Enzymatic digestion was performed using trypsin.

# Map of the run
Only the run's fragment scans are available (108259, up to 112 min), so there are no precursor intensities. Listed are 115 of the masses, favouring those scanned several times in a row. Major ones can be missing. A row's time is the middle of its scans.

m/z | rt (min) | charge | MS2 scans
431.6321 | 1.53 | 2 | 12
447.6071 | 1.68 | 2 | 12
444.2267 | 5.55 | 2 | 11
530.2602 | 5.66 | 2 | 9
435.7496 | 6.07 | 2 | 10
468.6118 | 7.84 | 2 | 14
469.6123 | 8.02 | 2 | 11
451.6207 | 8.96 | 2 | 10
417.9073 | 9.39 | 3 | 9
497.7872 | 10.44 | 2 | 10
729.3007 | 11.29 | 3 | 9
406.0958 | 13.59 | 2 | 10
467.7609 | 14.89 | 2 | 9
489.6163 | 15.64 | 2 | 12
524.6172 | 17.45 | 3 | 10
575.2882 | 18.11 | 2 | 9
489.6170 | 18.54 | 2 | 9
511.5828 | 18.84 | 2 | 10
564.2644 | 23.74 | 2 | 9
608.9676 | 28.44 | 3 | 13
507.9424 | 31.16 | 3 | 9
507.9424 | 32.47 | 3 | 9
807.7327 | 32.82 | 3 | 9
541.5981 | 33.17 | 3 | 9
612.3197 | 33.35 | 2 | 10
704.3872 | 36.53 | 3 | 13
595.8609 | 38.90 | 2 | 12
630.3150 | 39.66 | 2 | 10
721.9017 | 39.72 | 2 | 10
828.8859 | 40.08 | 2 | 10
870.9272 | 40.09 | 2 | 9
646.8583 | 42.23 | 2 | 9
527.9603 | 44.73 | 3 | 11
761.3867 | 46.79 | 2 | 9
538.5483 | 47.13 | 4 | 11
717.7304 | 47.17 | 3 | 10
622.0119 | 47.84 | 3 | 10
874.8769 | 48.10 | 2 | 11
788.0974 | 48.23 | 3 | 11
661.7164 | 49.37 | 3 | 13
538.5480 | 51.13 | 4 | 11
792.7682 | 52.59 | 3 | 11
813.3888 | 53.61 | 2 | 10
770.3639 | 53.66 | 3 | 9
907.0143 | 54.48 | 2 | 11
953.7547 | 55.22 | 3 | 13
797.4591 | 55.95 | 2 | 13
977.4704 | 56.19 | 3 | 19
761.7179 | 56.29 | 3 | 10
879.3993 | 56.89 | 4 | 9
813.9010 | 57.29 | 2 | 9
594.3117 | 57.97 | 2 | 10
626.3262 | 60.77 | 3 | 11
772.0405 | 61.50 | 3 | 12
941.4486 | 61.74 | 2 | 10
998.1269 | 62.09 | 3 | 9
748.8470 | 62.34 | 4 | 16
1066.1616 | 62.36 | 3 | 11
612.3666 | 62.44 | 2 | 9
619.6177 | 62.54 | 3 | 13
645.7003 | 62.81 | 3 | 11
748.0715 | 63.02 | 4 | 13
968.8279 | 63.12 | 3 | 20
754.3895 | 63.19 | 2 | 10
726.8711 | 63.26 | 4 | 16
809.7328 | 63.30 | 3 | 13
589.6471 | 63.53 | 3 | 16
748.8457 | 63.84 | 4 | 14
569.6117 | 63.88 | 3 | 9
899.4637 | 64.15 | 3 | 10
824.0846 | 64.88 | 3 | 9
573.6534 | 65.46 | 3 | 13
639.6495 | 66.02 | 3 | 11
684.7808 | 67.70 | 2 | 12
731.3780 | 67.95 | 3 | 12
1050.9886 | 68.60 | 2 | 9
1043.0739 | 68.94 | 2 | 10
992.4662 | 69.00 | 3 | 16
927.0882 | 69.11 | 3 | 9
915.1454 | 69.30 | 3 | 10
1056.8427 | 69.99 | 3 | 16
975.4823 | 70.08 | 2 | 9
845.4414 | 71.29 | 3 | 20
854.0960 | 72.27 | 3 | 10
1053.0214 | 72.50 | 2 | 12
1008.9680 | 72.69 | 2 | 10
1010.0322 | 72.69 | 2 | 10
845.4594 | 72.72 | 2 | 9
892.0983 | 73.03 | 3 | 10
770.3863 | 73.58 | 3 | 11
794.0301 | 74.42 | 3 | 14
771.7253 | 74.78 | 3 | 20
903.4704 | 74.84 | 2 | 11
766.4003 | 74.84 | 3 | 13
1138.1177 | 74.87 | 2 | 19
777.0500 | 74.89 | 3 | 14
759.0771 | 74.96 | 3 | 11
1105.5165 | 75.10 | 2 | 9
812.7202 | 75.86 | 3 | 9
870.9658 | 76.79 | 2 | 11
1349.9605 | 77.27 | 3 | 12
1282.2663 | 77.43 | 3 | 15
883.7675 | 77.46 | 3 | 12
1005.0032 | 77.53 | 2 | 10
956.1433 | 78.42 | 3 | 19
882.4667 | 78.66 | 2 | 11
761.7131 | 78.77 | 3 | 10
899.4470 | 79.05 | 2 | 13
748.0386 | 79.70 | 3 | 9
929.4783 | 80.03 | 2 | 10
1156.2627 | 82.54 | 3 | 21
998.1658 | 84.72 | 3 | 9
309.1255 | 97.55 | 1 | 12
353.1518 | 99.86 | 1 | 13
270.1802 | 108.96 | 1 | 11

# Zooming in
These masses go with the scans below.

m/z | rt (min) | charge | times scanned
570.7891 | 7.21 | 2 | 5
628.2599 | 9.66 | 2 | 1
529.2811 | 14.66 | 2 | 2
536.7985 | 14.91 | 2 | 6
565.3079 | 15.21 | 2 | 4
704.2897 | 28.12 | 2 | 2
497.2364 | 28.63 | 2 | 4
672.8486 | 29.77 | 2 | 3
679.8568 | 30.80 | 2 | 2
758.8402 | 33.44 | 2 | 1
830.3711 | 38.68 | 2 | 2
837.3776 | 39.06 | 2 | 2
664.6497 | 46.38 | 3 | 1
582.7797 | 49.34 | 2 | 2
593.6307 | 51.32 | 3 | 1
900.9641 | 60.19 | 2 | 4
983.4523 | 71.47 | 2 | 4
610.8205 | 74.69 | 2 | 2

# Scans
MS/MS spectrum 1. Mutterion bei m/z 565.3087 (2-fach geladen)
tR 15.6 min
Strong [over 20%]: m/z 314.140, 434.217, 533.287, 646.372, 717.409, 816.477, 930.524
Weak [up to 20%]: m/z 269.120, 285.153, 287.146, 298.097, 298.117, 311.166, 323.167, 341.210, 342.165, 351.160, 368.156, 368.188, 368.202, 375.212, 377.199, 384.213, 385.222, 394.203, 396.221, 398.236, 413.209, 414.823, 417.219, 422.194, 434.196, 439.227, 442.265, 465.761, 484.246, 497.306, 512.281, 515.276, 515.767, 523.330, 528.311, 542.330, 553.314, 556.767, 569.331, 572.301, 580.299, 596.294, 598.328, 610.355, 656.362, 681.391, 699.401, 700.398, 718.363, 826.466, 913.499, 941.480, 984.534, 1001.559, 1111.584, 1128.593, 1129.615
Rank 1: [Carbamidomethyl]-AANVALVGTEK (highly likely, 85%); or none of these (less likely, 15%)
Peak annotations:
m/z 285.153: int. ANV
m/z 314.140: b3
m/z 377.199: y3
m/z 398.236: int. NVAL
m/z 413.209: b4
m/z 434.217: y4
m/z 465.761: y9++
m/z 484.246: b5
m/z 515.276: y5-H2O
m/z 533.287: y5
m/z 580.299: b6-NH3
m/z 646.372: y6
m/z 699.401: y7-H2O
m/z 700.398: y7-NH3
m/z 717.409: y7
m/z 816.477: y8
m/z 913.499: y9-NH3
m/z 930.524: y9
m/z 984.534: y10-NH3
m/z 1001.559: y10
m/z 1129.615: prec

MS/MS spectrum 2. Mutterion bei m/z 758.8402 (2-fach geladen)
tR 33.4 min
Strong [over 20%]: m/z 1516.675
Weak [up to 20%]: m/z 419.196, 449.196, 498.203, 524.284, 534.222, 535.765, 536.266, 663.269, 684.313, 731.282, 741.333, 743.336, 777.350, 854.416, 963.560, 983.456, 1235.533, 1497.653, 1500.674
Rank 1: [Gln->pyro-Glu]-QAVHDELGSVC[Carbamidomethyl]YR (almost certain, 99%)
Peak annotations:
m/z 419.196: b4
m/z 498.203: y3
m/z 534.222: b5
m/z 663.269: b6
m/z 684.313: y5
m/z 741.333: y6
m/z 854.416: y7
m/z 983.456: y8
m/z 1235.533: y10
m/z 1516.675: prec

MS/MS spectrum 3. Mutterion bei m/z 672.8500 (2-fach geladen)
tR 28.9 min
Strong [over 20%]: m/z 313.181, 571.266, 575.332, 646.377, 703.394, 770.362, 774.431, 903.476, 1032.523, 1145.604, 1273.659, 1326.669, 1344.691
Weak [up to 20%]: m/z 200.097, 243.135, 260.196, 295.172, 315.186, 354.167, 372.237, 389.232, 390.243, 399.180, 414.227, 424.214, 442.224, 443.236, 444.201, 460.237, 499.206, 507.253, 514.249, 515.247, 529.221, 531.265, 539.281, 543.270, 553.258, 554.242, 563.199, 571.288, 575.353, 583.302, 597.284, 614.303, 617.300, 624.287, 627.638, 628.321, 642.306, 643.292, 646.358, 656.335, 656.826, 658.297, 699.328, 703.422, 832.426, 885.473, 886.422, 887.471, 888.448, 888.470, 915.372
Rank 1: AQLEEAGASVELK (almost certain, 99%)
Peak annotations:
m/z 243.135: int. LE
m/z 260.196: y2
m/z 295.172: b3-H2O
m/z 313.181: b3
m/z 389.232: y3
m/z 424.214: b4-H2O
m/z 442.224: b4
m/z 443.236: y9-H2O++
m/z 543.270: a5
m/z 553.258: b5-H2O
m/z 554.242: b5-NH3
m/z 571.266: b5
m/z 575.332: y5
m/z 624.287: b6-H2O
m/z 628.321: y12-H2O++
m/z 642.306: b6
m/z 646.377: y6
m/z 699.328: b7
m/z 703.394: y7
m/z 770.362: b8
m/z 774.431: y8
m/z 885.473: y9-H2O
m/z 903.476: y9
m/z 1032.523: y10
m/z 1145.604: y11
m/z 1273.659: y12
m/z 1344.691: prec

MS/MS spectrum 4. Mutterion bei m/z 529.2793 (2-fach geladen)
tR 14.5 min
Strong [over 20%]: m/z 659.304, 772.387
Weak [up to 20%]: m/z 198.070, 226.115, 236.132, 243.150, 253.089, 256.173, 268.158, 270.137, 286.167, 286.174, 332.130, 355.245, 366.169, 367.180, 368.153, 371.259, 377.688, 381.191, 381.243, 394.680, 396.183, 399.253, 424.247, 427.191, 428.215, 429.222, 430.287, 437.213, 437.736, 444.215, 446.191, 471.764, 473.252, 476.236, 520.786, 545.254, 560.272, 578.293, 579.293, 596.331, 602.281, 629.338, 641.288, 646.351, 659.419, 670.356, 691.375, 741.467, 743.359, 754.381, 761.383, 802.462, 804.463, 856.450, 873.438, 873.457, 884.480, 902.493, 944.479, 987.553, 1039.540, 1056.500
Rank 1: IATLGGTPDGR (almost certain, 99%)
Peak annotations:
m/z 268.158: b3-H2O
m/z 286.174: b3
m/z 371.259: a4
m/z 377.688: y8-H2O++
m/z 381.243: b4-H2O
m/z 399.253: b4
m/z 427.191: y4-NH3
m/z 428.215: y9-H2O++
m/z 437.213: y9++
m/z 444.215: y4
m/z 545.254: y5
m/z 596.331: b7-H2O
m/z 602.281: y6
m/z 641.288: y7-H2O
m/z 659.304: y7
m/z 754.381: y8-H2O
m/z 772.387: y8
m/z 873.438: y9
m/z 944.479: y10

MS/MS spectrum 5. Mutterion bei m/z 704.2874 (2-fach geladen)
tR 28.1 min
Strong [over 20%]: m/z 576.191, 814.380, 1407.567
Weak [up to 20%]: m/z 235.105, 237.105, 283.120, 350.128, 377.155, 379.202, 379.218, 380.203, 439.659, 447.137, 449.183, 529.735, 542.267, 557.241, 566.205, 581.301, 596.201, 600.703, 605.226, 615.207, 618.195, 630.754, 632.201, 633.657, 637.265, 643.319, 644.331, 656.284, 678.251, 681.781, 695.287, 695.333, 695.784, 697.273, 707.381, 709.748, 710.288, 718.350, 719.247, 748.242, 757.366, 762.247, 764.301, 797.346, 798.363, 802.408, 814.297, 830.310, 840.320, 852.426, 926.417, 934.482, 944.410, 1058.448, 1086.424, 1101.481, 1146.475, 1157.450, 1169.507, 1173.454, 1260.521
Rank 1: FSDDEGNTYFGR (almost certain, 99%)
Peak annotations:
m/z 235.105: b2
m/z 350.128: b3
m/z 379.202: y3
m/z 529.735: y9++
m/z 542.267: y4
m/z 576.191: b5-H2O
m/z 630.754: y11++
m/z 643.319: y5
m/z 695.287: prec-H2O++
m/z 695.784: prec-NH3++
m/z 748.242: b7-NH3
m/z 757.366: y6
m/z 797.346: y7-NH3
m/z 814.380: y7
m/z 926.417: y8-NH3
m/z 1058.448: y9
m/z 1173.454: y10
m/z 1260.521: y11
m/z 1407.567: prec

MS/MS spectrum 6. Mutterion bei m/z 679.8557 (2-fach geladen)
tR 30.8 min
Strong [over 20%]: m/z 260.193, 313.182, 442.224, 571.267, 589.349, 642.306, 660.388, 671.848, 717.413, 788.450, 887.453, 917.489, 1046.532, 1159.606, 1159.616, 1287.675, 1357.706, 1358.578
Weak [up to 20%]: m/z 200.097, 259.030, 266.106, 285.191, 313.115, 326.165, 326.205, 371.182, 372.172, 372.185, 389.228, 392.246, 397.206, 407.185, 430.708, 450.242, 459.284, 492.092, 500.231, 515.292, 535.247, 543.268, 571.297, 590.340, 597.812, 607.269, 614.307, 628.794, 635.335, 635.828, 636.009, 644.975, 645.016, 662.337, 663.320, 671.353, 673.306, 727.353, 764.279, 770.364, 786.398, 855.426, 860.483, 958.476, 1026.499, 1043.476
Relative to scan 3, the neutral mass is about 14.01 Da heavier. Shared peaks include that scan's b3, b4, b5, b6, b8 and y2. Moved by the same mass: scan 3's y5 to 589.349, y6 to 660.388, y7 to 717.413, y8 to 788.450, y9 to 917.489.
Rank 1: AQLEEAGASVE[Methyl]LK (highly likely, 85%); or none of these (less likely, 15%)
Peak annotations:
m/z 260.193: y2
m/z 285.191: a3
m/z 313.182: b3
m/z 372.172: int. LEE
m/z 442.224: b4
m/z 450.242: y9-H2O++
m/z 500.231: int. QLEE
m/z 571.267: b5
m/z 571.297: y11-H2O++
m/z 589.349: y5
m/z 614.307: a6
m/z 635.335: y12-H2O++
m/z 635.828: y12-NH3++
m/z 642.306: b6
m/z 660.388: y6
m/z 671.353: prec-NH3++
m/z 717.413: y7
m/z 770.364: b8
m/z 788.450: y8
m/z 917.489: y9
m/z 1046.532: y10
m/z 1159.616: y11
m/z 1287.675: y12

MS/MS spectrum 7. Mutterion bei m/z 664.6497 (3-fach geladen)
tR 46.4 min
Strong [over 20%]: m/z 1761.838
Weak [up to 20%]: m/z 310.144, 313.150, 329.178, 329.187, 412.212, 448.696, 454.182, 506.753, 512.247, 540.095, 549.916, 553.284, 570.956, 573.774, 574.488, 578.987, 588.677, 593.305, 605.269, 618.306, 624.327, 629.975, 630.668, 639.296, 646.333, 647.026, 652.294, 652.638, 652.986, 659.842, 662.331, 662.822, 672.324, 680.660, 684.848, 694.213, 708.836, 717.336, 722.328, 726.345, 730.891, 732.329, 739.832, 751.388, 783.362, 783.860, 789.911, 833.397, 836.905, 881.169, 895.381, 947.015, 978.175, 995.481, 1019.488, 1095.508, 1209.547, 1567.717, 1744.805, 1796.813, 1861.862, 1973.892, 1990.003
Rank 1: ETPVDQIADKYDQMNPK (highly likely, 90%)
Peak annotations:
m/z 512.247: y8++
m/z 624.327: int. PVDQIA
m/z 652.294: b6-H2O
m/z 717.336: y12-NH3++
m/z 732.329: y6
m/z 783.362: y13++
m/z 1209.547: y10
m/z 1744.805: y15-NH3
m/z 1761.838: y15

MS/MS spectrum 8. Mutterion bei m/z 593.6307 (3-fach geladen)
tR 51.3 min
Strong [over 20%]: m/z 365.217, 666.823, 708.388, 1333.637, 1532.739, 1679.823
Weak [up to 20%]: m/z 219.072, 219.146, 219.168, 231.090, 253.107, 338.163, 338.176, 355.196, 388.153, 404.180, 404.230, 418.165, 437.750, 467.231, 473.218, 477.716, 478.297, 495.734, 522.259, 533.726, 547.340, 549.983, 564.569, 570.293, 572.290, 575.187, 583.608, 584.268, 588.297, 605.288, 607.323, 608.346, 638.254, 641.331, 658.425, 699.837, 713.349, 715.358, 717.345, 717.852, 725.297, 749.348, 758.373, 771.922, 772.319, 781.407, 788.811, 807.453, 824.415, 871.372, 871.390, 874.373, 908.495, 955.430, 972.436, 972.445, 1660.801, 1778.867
Rank 1: VFVTHGDDTVTEIFAK (almost certain, 99%)
Peak annotations:
m/z 219.146: a2
m/z 365.217: y3
m/z 404.230: y7++
m/z 477.716: b9-H2O++
m/z 478.297: y4
m/z 641.331: b6
m/z 666.823: y12++
m/z 708.388: y6
m/z 717.345: y13++
m/z 758.373: y14-NH3++
m/z 807.453: y7
m/z 871.390: b8
m/z 908.495: y8
m/z 972.445: b9
m/z 1532.739: y14
m/z 1679.823: y15

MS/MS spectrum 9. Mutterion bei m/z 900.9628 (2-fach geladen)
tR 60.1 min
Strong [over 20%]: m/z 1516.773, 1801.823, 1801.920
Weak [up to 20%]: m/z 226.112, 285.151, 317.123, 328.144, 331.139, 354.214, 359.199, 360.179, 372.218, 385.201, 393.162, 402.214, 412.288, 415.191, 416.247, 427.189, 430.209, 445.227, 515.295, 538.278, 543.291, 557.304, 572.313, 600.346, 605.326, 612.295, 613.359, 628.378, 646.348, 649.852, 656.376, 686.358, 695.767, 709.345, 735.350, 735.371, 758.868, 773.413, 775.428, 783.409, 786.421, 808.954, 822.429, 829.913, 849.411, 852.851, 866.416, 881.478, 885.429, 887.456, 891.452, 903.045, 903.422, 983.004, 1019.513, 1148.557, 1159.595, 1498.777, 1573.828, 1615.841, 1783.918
Rank 1: NAVPETPIIMYNVPSR (about even, 50%); or NAVPETPLIMYNVPSR (about even, 50%)
Leucine and isoleucine cannot be told apart here.
Peak annotations for the leading candidate:
m/z 285.151: b3
m/z 359.199: y3
m/z 538.278: y9-NH3++
m/z 572.313: y5
m/z 612.295: b6
m/z 709.345: b7
m/z 735.371: y6
m/z 822.429: b8
m/z 866.416: y7
m/z 1498.777: y13-H2O
m/z 1516.773: y13
m/z 1615.841: y14

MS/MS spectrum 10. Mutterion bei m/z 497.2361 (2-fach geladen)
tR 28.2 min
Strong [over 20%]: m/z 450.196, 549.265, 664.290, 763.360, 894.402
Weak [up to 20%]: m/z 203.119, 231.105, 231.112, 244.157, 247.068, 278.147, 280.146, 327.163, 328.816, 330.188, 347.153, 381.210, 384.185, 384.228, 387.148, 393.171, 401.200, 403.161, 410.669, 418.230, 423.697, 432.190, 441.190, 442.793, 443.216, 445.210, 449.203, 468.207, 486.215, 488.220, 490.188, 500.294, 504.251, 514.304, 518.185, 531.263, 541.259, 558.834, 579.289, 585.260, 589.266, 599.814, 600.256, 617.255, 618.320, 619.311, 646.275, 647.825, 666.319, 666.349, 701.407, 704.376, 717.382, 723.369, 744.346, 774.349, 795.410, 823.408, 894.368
Rank 1: VMVDVGDMK (almost certain, 99%)
Peak annotations:
m/z 203.119: a2
m/z 231.112: b2
m/z 278.147: y2
m/z 330.188: b3
m/z 387.148: int. DVGD
m/z 393.171: y3
m/z 403.161: int. VGDM
m/z 432.190: y4-H2O
m/z 445.210: b4
m/z 450.196: y4
m/z 531.263: y5-H2O
m/z 549.265: y5
m/z 646.275: y6-H2O
m/z 664.290: y6
m/z 763.360: y7
m/z 894.402: y8

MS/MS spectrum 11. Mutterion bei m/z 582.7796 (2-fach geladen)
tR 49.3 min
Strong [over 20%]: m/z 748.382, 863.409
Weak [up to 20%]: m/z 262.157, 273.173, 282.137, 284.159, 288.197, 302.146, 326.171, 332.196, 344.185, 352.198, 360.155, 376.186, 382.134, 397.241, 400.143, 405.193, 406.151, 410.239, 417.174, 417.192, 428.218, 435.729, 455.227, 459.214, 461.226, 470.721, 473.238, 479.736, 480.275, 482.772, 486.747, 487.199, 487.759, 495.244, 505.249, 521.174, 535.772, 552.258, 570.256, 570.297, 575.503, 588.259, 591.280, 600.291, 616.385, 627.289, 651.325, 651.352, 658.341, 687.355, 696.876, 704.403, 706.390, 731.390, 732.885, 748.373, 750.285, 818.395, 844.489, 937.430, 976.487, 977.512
Rank 1: GMLDPVFEEK (almost certain, 99%)
Peak annotations:
m/z 302.146: b3
m/z 326.171: y5++
m/z 360.155: int. MLD
m/z 405.193: y3
m/z 417.174: b4
m/z 479.736: y8-H2O++
m/z 552.258: y4
m/z 651.325: y5
m/z 748.382: y6
m/z 863.409: y7
m/z 976.487: y8

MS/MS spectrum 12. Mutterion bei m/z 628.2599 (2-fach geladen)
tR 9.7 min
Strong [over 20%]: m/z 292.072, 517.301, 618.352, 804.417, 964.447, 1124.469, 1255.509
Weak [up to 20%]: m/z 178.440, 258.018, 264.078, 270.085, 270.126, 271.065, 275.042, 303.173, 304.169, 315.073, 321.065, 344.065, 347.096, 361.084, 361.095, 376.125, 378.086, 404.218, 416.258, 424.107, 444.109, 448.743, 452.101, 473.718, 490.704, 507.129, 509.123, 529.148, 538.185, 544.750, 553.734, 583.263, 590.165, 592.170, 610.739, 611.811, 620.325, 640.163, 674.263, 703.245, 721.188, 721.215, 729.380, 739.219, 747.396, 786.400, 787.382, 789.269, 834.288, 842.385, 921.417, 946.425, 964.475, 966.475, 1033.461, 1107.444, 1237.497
Rank 1: MC[Carbamidomethyl]C[Carbamidomethyl]GETLTQR (almost certain, 99%)
Peak annotations:
m/z 264.078: a2
m/z 292.072: b2
m/z 303.173: y2
m/z 321.065: int. C[Carbamidomethyl]C[Carbamidomethyl]
m/z 347.096: int. C[Carbamidomethyl]GE
m/z 378.086: int. C[Carbamidomethyl]C[Carbamidomethyl]G
m/z 404.218: y3
m/z 424.107: a3
m/z 452.101: b3
m/z 473.718: y8-H2O++
m/z 507.129: int. C[Carbamidomethyl]C[Carbamidomethyl]GE
m/z 509.123: b4
m/z 517.301: y4
m/z 553.734: y9-H2O++
m/z 618.352: y5
m/z 721.215: b6-H2O
m/z 729.380: y6-H2O
m/z 739.219: b6
m/z 747.396: y6
m/z 786.400: y7-H2O
m/z 787.382: y7-NH3
m/z 804.417: y7
m/z 834.288: b7-H2O
m/z 946.425: y8-H2O
m/z 964.447: y8
m/z 1107.444: y9-NH3
m/z 1124.469: y9
m/z 1255.509: prec

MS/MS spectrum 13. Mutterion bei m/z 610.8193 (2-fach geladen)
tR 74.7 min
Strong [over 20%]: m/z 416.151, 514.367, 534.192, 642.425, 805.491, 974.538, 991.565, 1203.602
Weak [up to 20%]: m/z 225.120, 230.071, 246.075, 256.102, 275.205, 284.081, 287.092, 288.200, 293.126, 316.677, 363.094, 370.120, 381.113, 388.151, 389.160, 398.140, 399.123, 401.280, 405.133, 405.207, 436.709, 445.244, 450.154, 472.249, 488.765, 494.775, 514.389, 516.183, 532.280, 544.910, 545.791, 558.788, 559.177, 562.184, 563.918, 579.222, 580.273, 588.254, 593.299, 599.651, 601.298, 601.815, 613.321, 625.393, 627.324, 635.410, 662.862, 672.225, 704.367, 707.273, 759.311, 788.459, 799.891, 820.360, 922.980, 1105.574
Rank 1: DNWYQLILR (almost certain, 99%)
Peak annotations:
m/z 230.071: b2
m/z 288.200: y2
m/z 388.151: a3
m/z 398.140: b3-H2O
m/z 399.123: b3-NH3
m/z 401.280: y3
m/z 405.207: int. YQL
m/z 416.151: b3
m/z 514.367: y4
m/z 562.184: b4-NH3
m/z 579.222: b4
m/z 601.815: prec-H2O++
m/z 625.393: y5-NH3
m/z 642.425: y5
m/z 707.273: b5
m/z 788.459: y6-NH3
m/z 805.491: y6
m/z 820.360: b6
m/z 974.538: y7-NH3
m/z 991.565: y7

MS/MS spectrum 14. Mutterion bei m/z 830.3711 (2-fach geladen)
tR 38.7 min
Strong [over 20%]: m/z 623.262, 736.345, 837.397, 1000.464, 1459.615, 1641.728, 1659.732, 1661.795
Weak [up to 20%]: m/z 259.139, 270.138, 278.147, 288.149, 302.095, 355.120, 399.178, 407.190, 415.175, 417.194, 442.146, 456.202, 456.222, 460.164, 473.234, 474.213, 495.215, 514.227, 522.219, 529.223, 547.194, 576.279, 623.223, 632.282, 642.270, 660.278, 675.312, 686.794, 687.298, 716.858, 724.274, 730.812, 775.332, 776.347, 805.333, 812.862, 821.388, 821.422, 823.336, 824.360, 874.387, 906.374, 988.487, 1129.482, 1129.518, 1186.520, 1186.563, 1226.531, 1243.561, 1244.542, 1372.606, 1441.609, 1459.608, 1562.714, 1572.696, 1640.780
Rank 1: SLSEGGEYTITDEMK (almost certain, 99%)
Peak annotations:
m/z 270.138: b3-H2O
m/z 278.147: y2
m/z 288.149: b3
m/z 399.178: b4-H2O
m/z 407.190: y3
m/z 417.194: b4
m/z 456.202: b5-H2O
m/z 474.213: b5
m/z 522.219: y4
m/z 623.262: y5
m/z 632.282: a7
m/z 642.270: b7-H2O
m/z 660.278: b7
m/z 686.794: y12++
m/z 687.298: y12++ 13C
m/z 736.345: y6
m/z 805.333: b8-H2O
m/z 823.336: b8
m/z 837.397: y7
m/z 906.374: b9-H2O
m/z 1000.464: y8
m/z 1129.518: y9
m/z 1186.520: y10
m/z 1226.531: y11-NH3
m/z 1243.561: y11
m/z 1372.606: y12
m/z 1441.609: y13-H2O
m/z 1459.615: y13
m/z 1572.696: y14
m/z 1659.732: prec

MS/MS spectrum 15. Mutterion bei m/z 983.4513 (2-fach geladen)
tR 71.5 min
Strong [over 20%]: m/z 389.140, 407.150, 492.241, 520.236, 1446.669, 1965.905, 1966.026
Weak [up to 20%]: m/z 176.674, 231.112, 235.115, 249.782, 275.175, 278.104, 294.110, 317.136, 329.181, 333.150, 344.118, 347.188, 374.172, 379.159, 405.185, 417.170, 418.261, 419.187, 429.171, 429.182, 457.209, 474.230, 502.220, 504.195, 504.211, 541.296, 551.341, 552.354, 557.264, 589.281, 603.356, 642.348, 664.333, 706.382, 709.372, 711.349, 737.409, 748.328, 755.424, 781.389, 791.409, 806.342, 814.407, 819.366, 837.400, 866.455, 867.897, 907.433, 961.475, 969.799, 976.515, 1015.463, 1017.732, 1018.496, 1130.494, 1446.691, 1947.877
Rank 1: EYNIPMAEGFTYNFAAK (almost certain, 99%)
Peak annotations:
m/z 379.159: a3
m/z 389.140: b3-H2O
m/z 429.182: int. PMAE
m/z 492.241: a4
m/z 520.236: b4
m/z 748.328: b6
m/z 814.407: y7
m/z 819.366: b7
m/z 837.400: y15++
m/z 961.475: y8
m/z 1018.496: y9
m/z 1446.669: y13
m/z 1965.905: prec

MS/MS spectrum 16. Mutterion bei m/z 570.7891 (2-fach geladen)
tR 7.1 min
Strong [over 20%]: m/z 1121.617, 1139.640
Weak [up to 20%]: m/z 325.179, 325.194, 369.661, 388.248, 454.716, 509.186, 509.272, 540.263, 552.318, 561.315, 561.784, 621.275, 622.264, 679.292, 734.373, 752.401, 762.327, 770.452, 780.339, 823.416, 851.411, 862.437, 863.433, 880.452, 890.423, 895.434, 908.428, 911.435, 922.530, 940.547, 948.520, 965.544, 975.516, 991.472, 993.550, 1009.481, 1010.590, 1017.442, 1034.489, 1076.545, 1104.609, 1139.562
Rank 1: TKPHC[Carbamidomethyl]NIGTI (more likely than not, 75%); or none of these (less likely, 25%)
Peak annotations:
m/z 369.661: b6++
m/z 454.716: b8++
m/z 561.784: prec-H2O++
m/z 823.416: a7
m/z 851.411: b7
m/z 890.423: b8-H2O
m/z 908.428: b8
m/z 911.435: y8
m/z 991.472: b9-H2O
m/z 1009.481: b9

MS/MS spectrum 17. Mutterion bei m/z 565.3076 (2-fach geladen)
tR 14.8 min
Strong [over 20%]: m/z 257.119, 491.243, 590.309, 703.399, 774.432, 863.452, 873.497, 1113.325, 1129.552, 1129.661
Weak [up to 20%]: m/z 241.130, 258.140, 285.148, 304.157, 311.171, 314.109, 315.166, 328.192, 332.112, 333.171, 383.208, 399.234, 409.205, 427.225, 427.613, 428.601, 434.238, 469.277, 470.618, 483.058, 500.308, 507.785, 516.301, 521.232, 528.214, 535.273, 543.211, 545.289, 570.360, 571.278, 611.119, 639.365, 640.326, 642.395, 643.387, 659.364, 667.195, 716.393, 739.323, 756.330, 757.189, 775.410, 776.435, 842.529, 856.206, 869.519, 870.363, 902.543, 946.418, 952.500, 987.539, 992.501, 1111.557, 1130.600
Rank 1: AANVALVGTE[Carbamidomethyl]K (more likely than not, 70%); or none of these (less likely, 30%)
Peak annotations:
m/z 257.119: b3
m/z 315.166: y2-H2O
m/z 333.171: y2
m/z 399.234: a5
m/z 427.225: b5
m/z 491.243: y4
m/z 590.309: y5
m/z 703.399: y6
m/z 774.432: y7
m/z 873.497: y8
m/z 987.539: y9

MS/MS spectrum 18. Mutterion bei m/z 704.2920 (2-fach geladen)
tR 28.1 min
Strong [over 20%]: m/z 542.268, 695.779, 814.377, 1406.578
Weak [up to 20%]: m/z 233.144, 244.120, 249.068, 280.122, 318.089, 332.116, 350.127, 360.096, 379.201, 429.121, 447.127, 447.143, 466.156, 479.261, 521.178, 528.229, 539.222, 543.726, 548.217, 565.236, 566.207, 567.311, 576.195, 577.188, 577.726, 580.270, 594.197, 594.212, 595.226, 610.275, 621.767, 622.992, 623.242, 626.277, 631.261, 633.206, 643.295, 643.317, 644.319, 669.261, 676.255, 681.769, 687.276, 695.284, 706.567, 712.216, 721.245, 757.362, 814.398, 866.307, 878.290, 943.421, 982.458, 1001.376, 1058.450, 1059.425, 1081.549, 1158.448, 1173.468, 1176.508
The same precursor as scan 5 and at about the same time. Recurring here: scan 5's b3, y3, y4, y5, y6, y7, y9 and y10.
Rank 1: FSDDEGNTYFGR (almost certain, 99%)
Peak annotations:
m/z 318.089: int. SDD
m/z 332.116: b3-H2O
m/z 350.127: b3
m/z 379.201: y3
m/z 447.143: b4-H2O
m/z 542.268: y4
m/z 566.207: a5
m/z 576.195: b5-H2O
m/z 594.197: b5
m/z 626.277: y5-NH3
m/z 633.206: b6-H2O
m/z 643.317: y5
m/z 695.284: prec-H2O++
m/z 695.779: prec-NH3++
m/z 757.362: y6
m/z 814.377: y7
m/z 866.307: b8
m/z 943.421: y8
m/z 1058.450: y9
m/z 1158.448: b10-H2O
m/z 1173.468: y10

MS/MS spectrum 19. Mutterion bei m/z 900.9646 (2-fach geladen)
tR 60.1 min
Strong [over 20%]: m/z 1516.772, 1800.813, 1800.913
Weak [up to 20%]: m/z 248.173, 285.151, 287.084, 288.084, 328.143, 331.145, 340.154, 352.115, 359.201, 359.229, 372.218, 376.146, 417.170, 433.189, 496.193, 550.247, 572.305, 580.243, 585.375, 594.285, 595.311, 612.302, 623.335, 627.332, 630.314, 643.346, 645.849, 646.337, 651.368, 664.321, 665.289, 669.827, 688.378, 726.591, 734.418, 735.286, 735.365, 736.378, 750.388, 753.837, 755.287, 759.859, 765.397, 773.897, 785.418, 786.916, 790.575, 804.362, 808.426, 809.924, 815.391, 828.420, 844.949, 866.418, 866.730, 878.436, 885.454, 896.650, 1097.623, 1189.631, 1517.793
Rank 1: NAVPETPIIMYNVPSR (about even, 50%); or NAVPETPLIMYNVPSR (about even, 50%)
Leucine and isoleucine cannot be told apart here.
Peak annotations for the leading candidate:
m/z 285.151: b3
m/z 359.201: y3
m/z 572.305: y5
m/z 594.285: b6-H2O
m/z 595.311: y10++
m/z 612.302: b6
m/z 645.849: y11++
m/z 651.368: int. PETPII
m/z 735.365: y6
m/z 750.388: y13-NH3++
m/z 808.426: y14++
m/z 866.418: y7
m/z 1189.631: y10
m/z 1516.772: y13
m/z 1800.913: prec

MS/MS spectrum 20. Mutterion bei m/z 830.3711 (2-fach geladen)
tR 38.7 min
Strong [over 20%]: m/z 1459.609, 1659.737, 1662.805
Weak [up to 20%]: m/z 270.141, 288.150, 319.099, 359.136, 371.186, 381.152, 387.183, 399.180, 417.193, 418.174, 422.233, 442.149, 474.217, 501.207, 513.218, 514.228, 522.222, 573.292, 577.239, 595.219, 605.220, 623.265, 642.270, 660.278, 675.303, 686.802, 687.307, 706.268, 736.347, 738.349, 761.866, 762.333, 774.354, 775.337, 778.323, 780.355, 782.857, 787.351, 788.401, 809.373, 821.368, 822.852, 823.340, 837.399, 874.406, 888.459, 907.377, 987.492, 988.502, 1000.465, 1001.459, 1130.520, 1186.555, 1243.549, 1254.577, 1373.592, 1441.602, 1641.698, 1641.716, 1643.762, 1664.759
Same precursor as scan 14 and at about the same time. The peaks in common include that scan's y4, y5, y6, y7, y8, y11, y12++ and y13.
Rank 1: SLSEGGEYTITDEMK (almost certain, 99%)
Peak annotations:
m/z 270.141: b3-H2O
m/z 288.150: b3
m/z 387.183: int. LSEG
m/z 399.180: b4-H2O
m/z 417.193: b4
m/z 474.217: b5
m/z 513.218: b6-H2O
m/z 522.222: y4
m/z 623.265: y5
m/z 642.270: b7-H2O
m/z 660.278: b7
m/z 686.802: y12++
m/z 736.347: y6
m/z 821.368: prec-H2O++
m/z 823.340: b8
m/z 837.399: y7
m/z 1000.465: y8
m/z 1243.549: y11
m/z 1441.602: y13-H2O
m/z 1459.609: y13
m/z 1659.737: prec

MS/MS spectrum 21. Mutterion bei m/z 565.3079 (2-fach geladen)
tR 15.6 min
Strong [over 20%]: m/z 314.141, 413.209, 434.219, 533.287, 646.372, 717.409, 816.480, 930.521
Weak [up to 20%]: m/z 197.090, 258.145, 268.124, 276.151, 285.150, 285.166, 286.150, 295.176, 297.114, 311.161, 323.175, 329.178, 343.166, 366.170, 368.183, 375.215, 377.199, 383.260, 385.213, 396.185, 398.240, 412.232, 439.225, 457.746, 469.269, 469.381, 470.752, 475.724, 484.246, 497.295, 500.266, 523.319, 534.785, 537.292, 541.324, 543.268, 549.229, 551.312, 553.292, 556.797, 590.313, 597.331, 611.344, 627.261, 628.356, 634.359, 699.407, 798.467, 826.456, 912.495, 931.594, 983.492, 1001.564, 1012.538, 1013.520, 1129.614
Same precursor as scan 1 and at about the same time. The peaks in common include that scan's y3, y4, y5, y6, y7, y8, y9 and y10.
Rank 1: [Carbamidomethyl]-AANVALVGTEK (highly likely, 85%); or none of these (less likely, 15%)
Peak annotations:
m/z 258.145: y2-H2O
m/z 276.151: y2
m/z 285.150: int. ANV
m/z 286.150: a3
m/z 297.114: b3-NH3
m/z 314.141: b3
m/z 377.199: y3
m/z 383.260: int. VALV
m/z 385.213: a4
m/z 396.185: b4-NH3
m/z 413.209: b4
m/z 434.219: y4
m/z 484.246: b5
m/z 533.287: y5
m/z 556.797: prec-NH3++
m/z 597.331: b6
m/z 628.356: y6-H2O
m/z 646.372: y6
m/z 699.407: y7-H2O
m/z 717.409: y7
m/z 798.467: y8-H2O
m/z 816.480: y8
m/z 912.495: y9-H2O
m/z 930.521: y9
m/z 983.492: b10
m/z 1001.564: y10
m/z 1129.614: prec

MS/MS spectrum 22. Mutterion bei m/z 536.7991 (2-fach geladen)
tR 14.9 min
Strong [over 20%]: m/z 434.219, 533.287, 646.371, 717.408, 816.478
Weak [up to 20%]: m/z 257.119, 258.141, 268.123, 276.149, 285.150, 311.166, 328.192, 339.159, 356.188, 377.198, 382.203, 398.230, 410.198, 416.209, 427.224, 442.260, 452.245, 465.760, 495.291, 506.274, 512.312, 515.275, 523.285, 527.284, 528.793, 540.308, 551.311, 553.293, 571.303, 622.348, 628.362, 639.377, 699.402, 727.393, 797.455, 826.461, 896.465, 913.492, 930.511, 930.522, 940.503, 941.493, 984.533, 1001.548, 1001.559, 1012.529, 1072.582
Compared with scan 21, this peptide measures about 57.02 Da lighter. Shared peaks include that scan's y3, y4, y5, y6, y7, y8, y9 and y10. Moved by the same mass: that scan's b3 to 257.119, b4 to 356.188, b5 to 427.224, b6 to 540.308.
Rank 1: AANVALVGTEK (almost certain, 99%)
Peak annotations:
m/z 257.119: b3
m/z 258.141: y2-H2O
m/z 276.149: y2
m/z 328.192: a4
m/z 339.159: b4-NH3
m/z 356.188: b4
m/z 377.198: y3
m/z 410.198: b5-NH3
m/z 416.209: y4-H2O
m/z 427.224: b5
m/z 434.219: y4
m/z 465.760: y9++
m/z 512.312: a6
m/z 515.275: y5-H2O
m/z 523.285: b6-NH3
m/z 533.287: y5
m/z 540.308: b6
m/z 622.348: b7-NH3
m/z 628.362: y6-H2O
m/z 639.377: b7
m/z 646.371: y6
m/z 699.402: y7-H2O
m/z 717.408: y7
m/z 797.455: b9
m/z 816.478: y8
m/z 913.492: y9-NH3
m/z 930.522: y9
m/z 984.533: y10-NH3
m/z 1001.559: y10
m/z 1072.582: prec

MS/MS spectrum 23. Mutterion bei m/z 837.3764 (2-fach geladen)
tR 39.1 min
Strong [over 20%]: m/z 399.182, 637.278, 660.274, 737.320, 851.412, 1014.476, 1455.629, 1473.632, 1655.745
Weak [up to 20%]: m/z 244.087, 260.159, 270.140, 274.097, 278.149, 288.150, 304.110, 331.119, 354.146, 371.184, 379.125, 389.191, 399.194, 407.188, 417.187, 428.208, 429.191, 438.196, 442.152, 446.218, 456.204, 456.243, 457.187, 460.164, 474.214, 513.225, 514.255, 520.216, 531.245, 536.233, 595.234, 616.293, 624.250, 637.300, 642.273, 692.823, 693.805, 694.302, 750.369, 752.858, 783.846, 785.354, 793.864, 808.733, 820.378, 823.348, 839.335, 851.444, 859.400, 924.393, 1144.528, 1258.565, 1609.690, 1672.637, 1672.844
Rank 1: unidentified

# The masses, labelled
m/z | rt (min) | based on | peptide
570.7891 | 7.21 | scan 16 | TKPHC[Carbamidomethyl]NIGTI (uncertain)
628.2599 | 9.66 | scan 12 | MC[Carbamidomethyl]C[Carbamidomethyl]GETLTQR
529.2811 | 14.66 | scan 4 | IATLGGTPDGR
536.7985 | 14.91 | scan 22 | AANVALVGTEK
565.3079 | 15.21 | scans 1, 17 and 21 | [Carbamidomethyl]-AANVALVGTEK
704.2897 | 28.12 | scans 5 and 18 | FSDDEGNTYFGR
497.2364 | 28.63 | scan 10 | VMVDVGDMK
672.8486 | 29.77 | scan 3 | AQLEEAGASVELK
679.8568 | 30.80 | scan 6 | AQLEEAGASVE[Methyl]LK
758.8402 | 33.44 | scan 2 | [Gln->pyro-Glu]-QAVHDELGSVC[Carbamidomethyl]YR
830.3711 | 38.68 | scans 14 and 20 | SLSEGGEYTITDEMK
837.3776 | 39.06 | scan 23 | no label
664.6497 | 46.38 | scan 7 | ETPVDQIADKYDQMNPK
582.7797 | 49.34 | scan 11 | GMLDPVFEEK
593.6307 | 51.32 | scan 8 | VFVTHGDDTVTEIFAK
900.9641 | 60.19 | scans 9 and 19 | NAVPETPIIMYNVPSR (I or L uncertain)
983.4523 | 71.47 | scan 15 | EYNIPMAEGFTYNFAAK
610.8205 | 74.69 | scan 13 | DNWYQLILR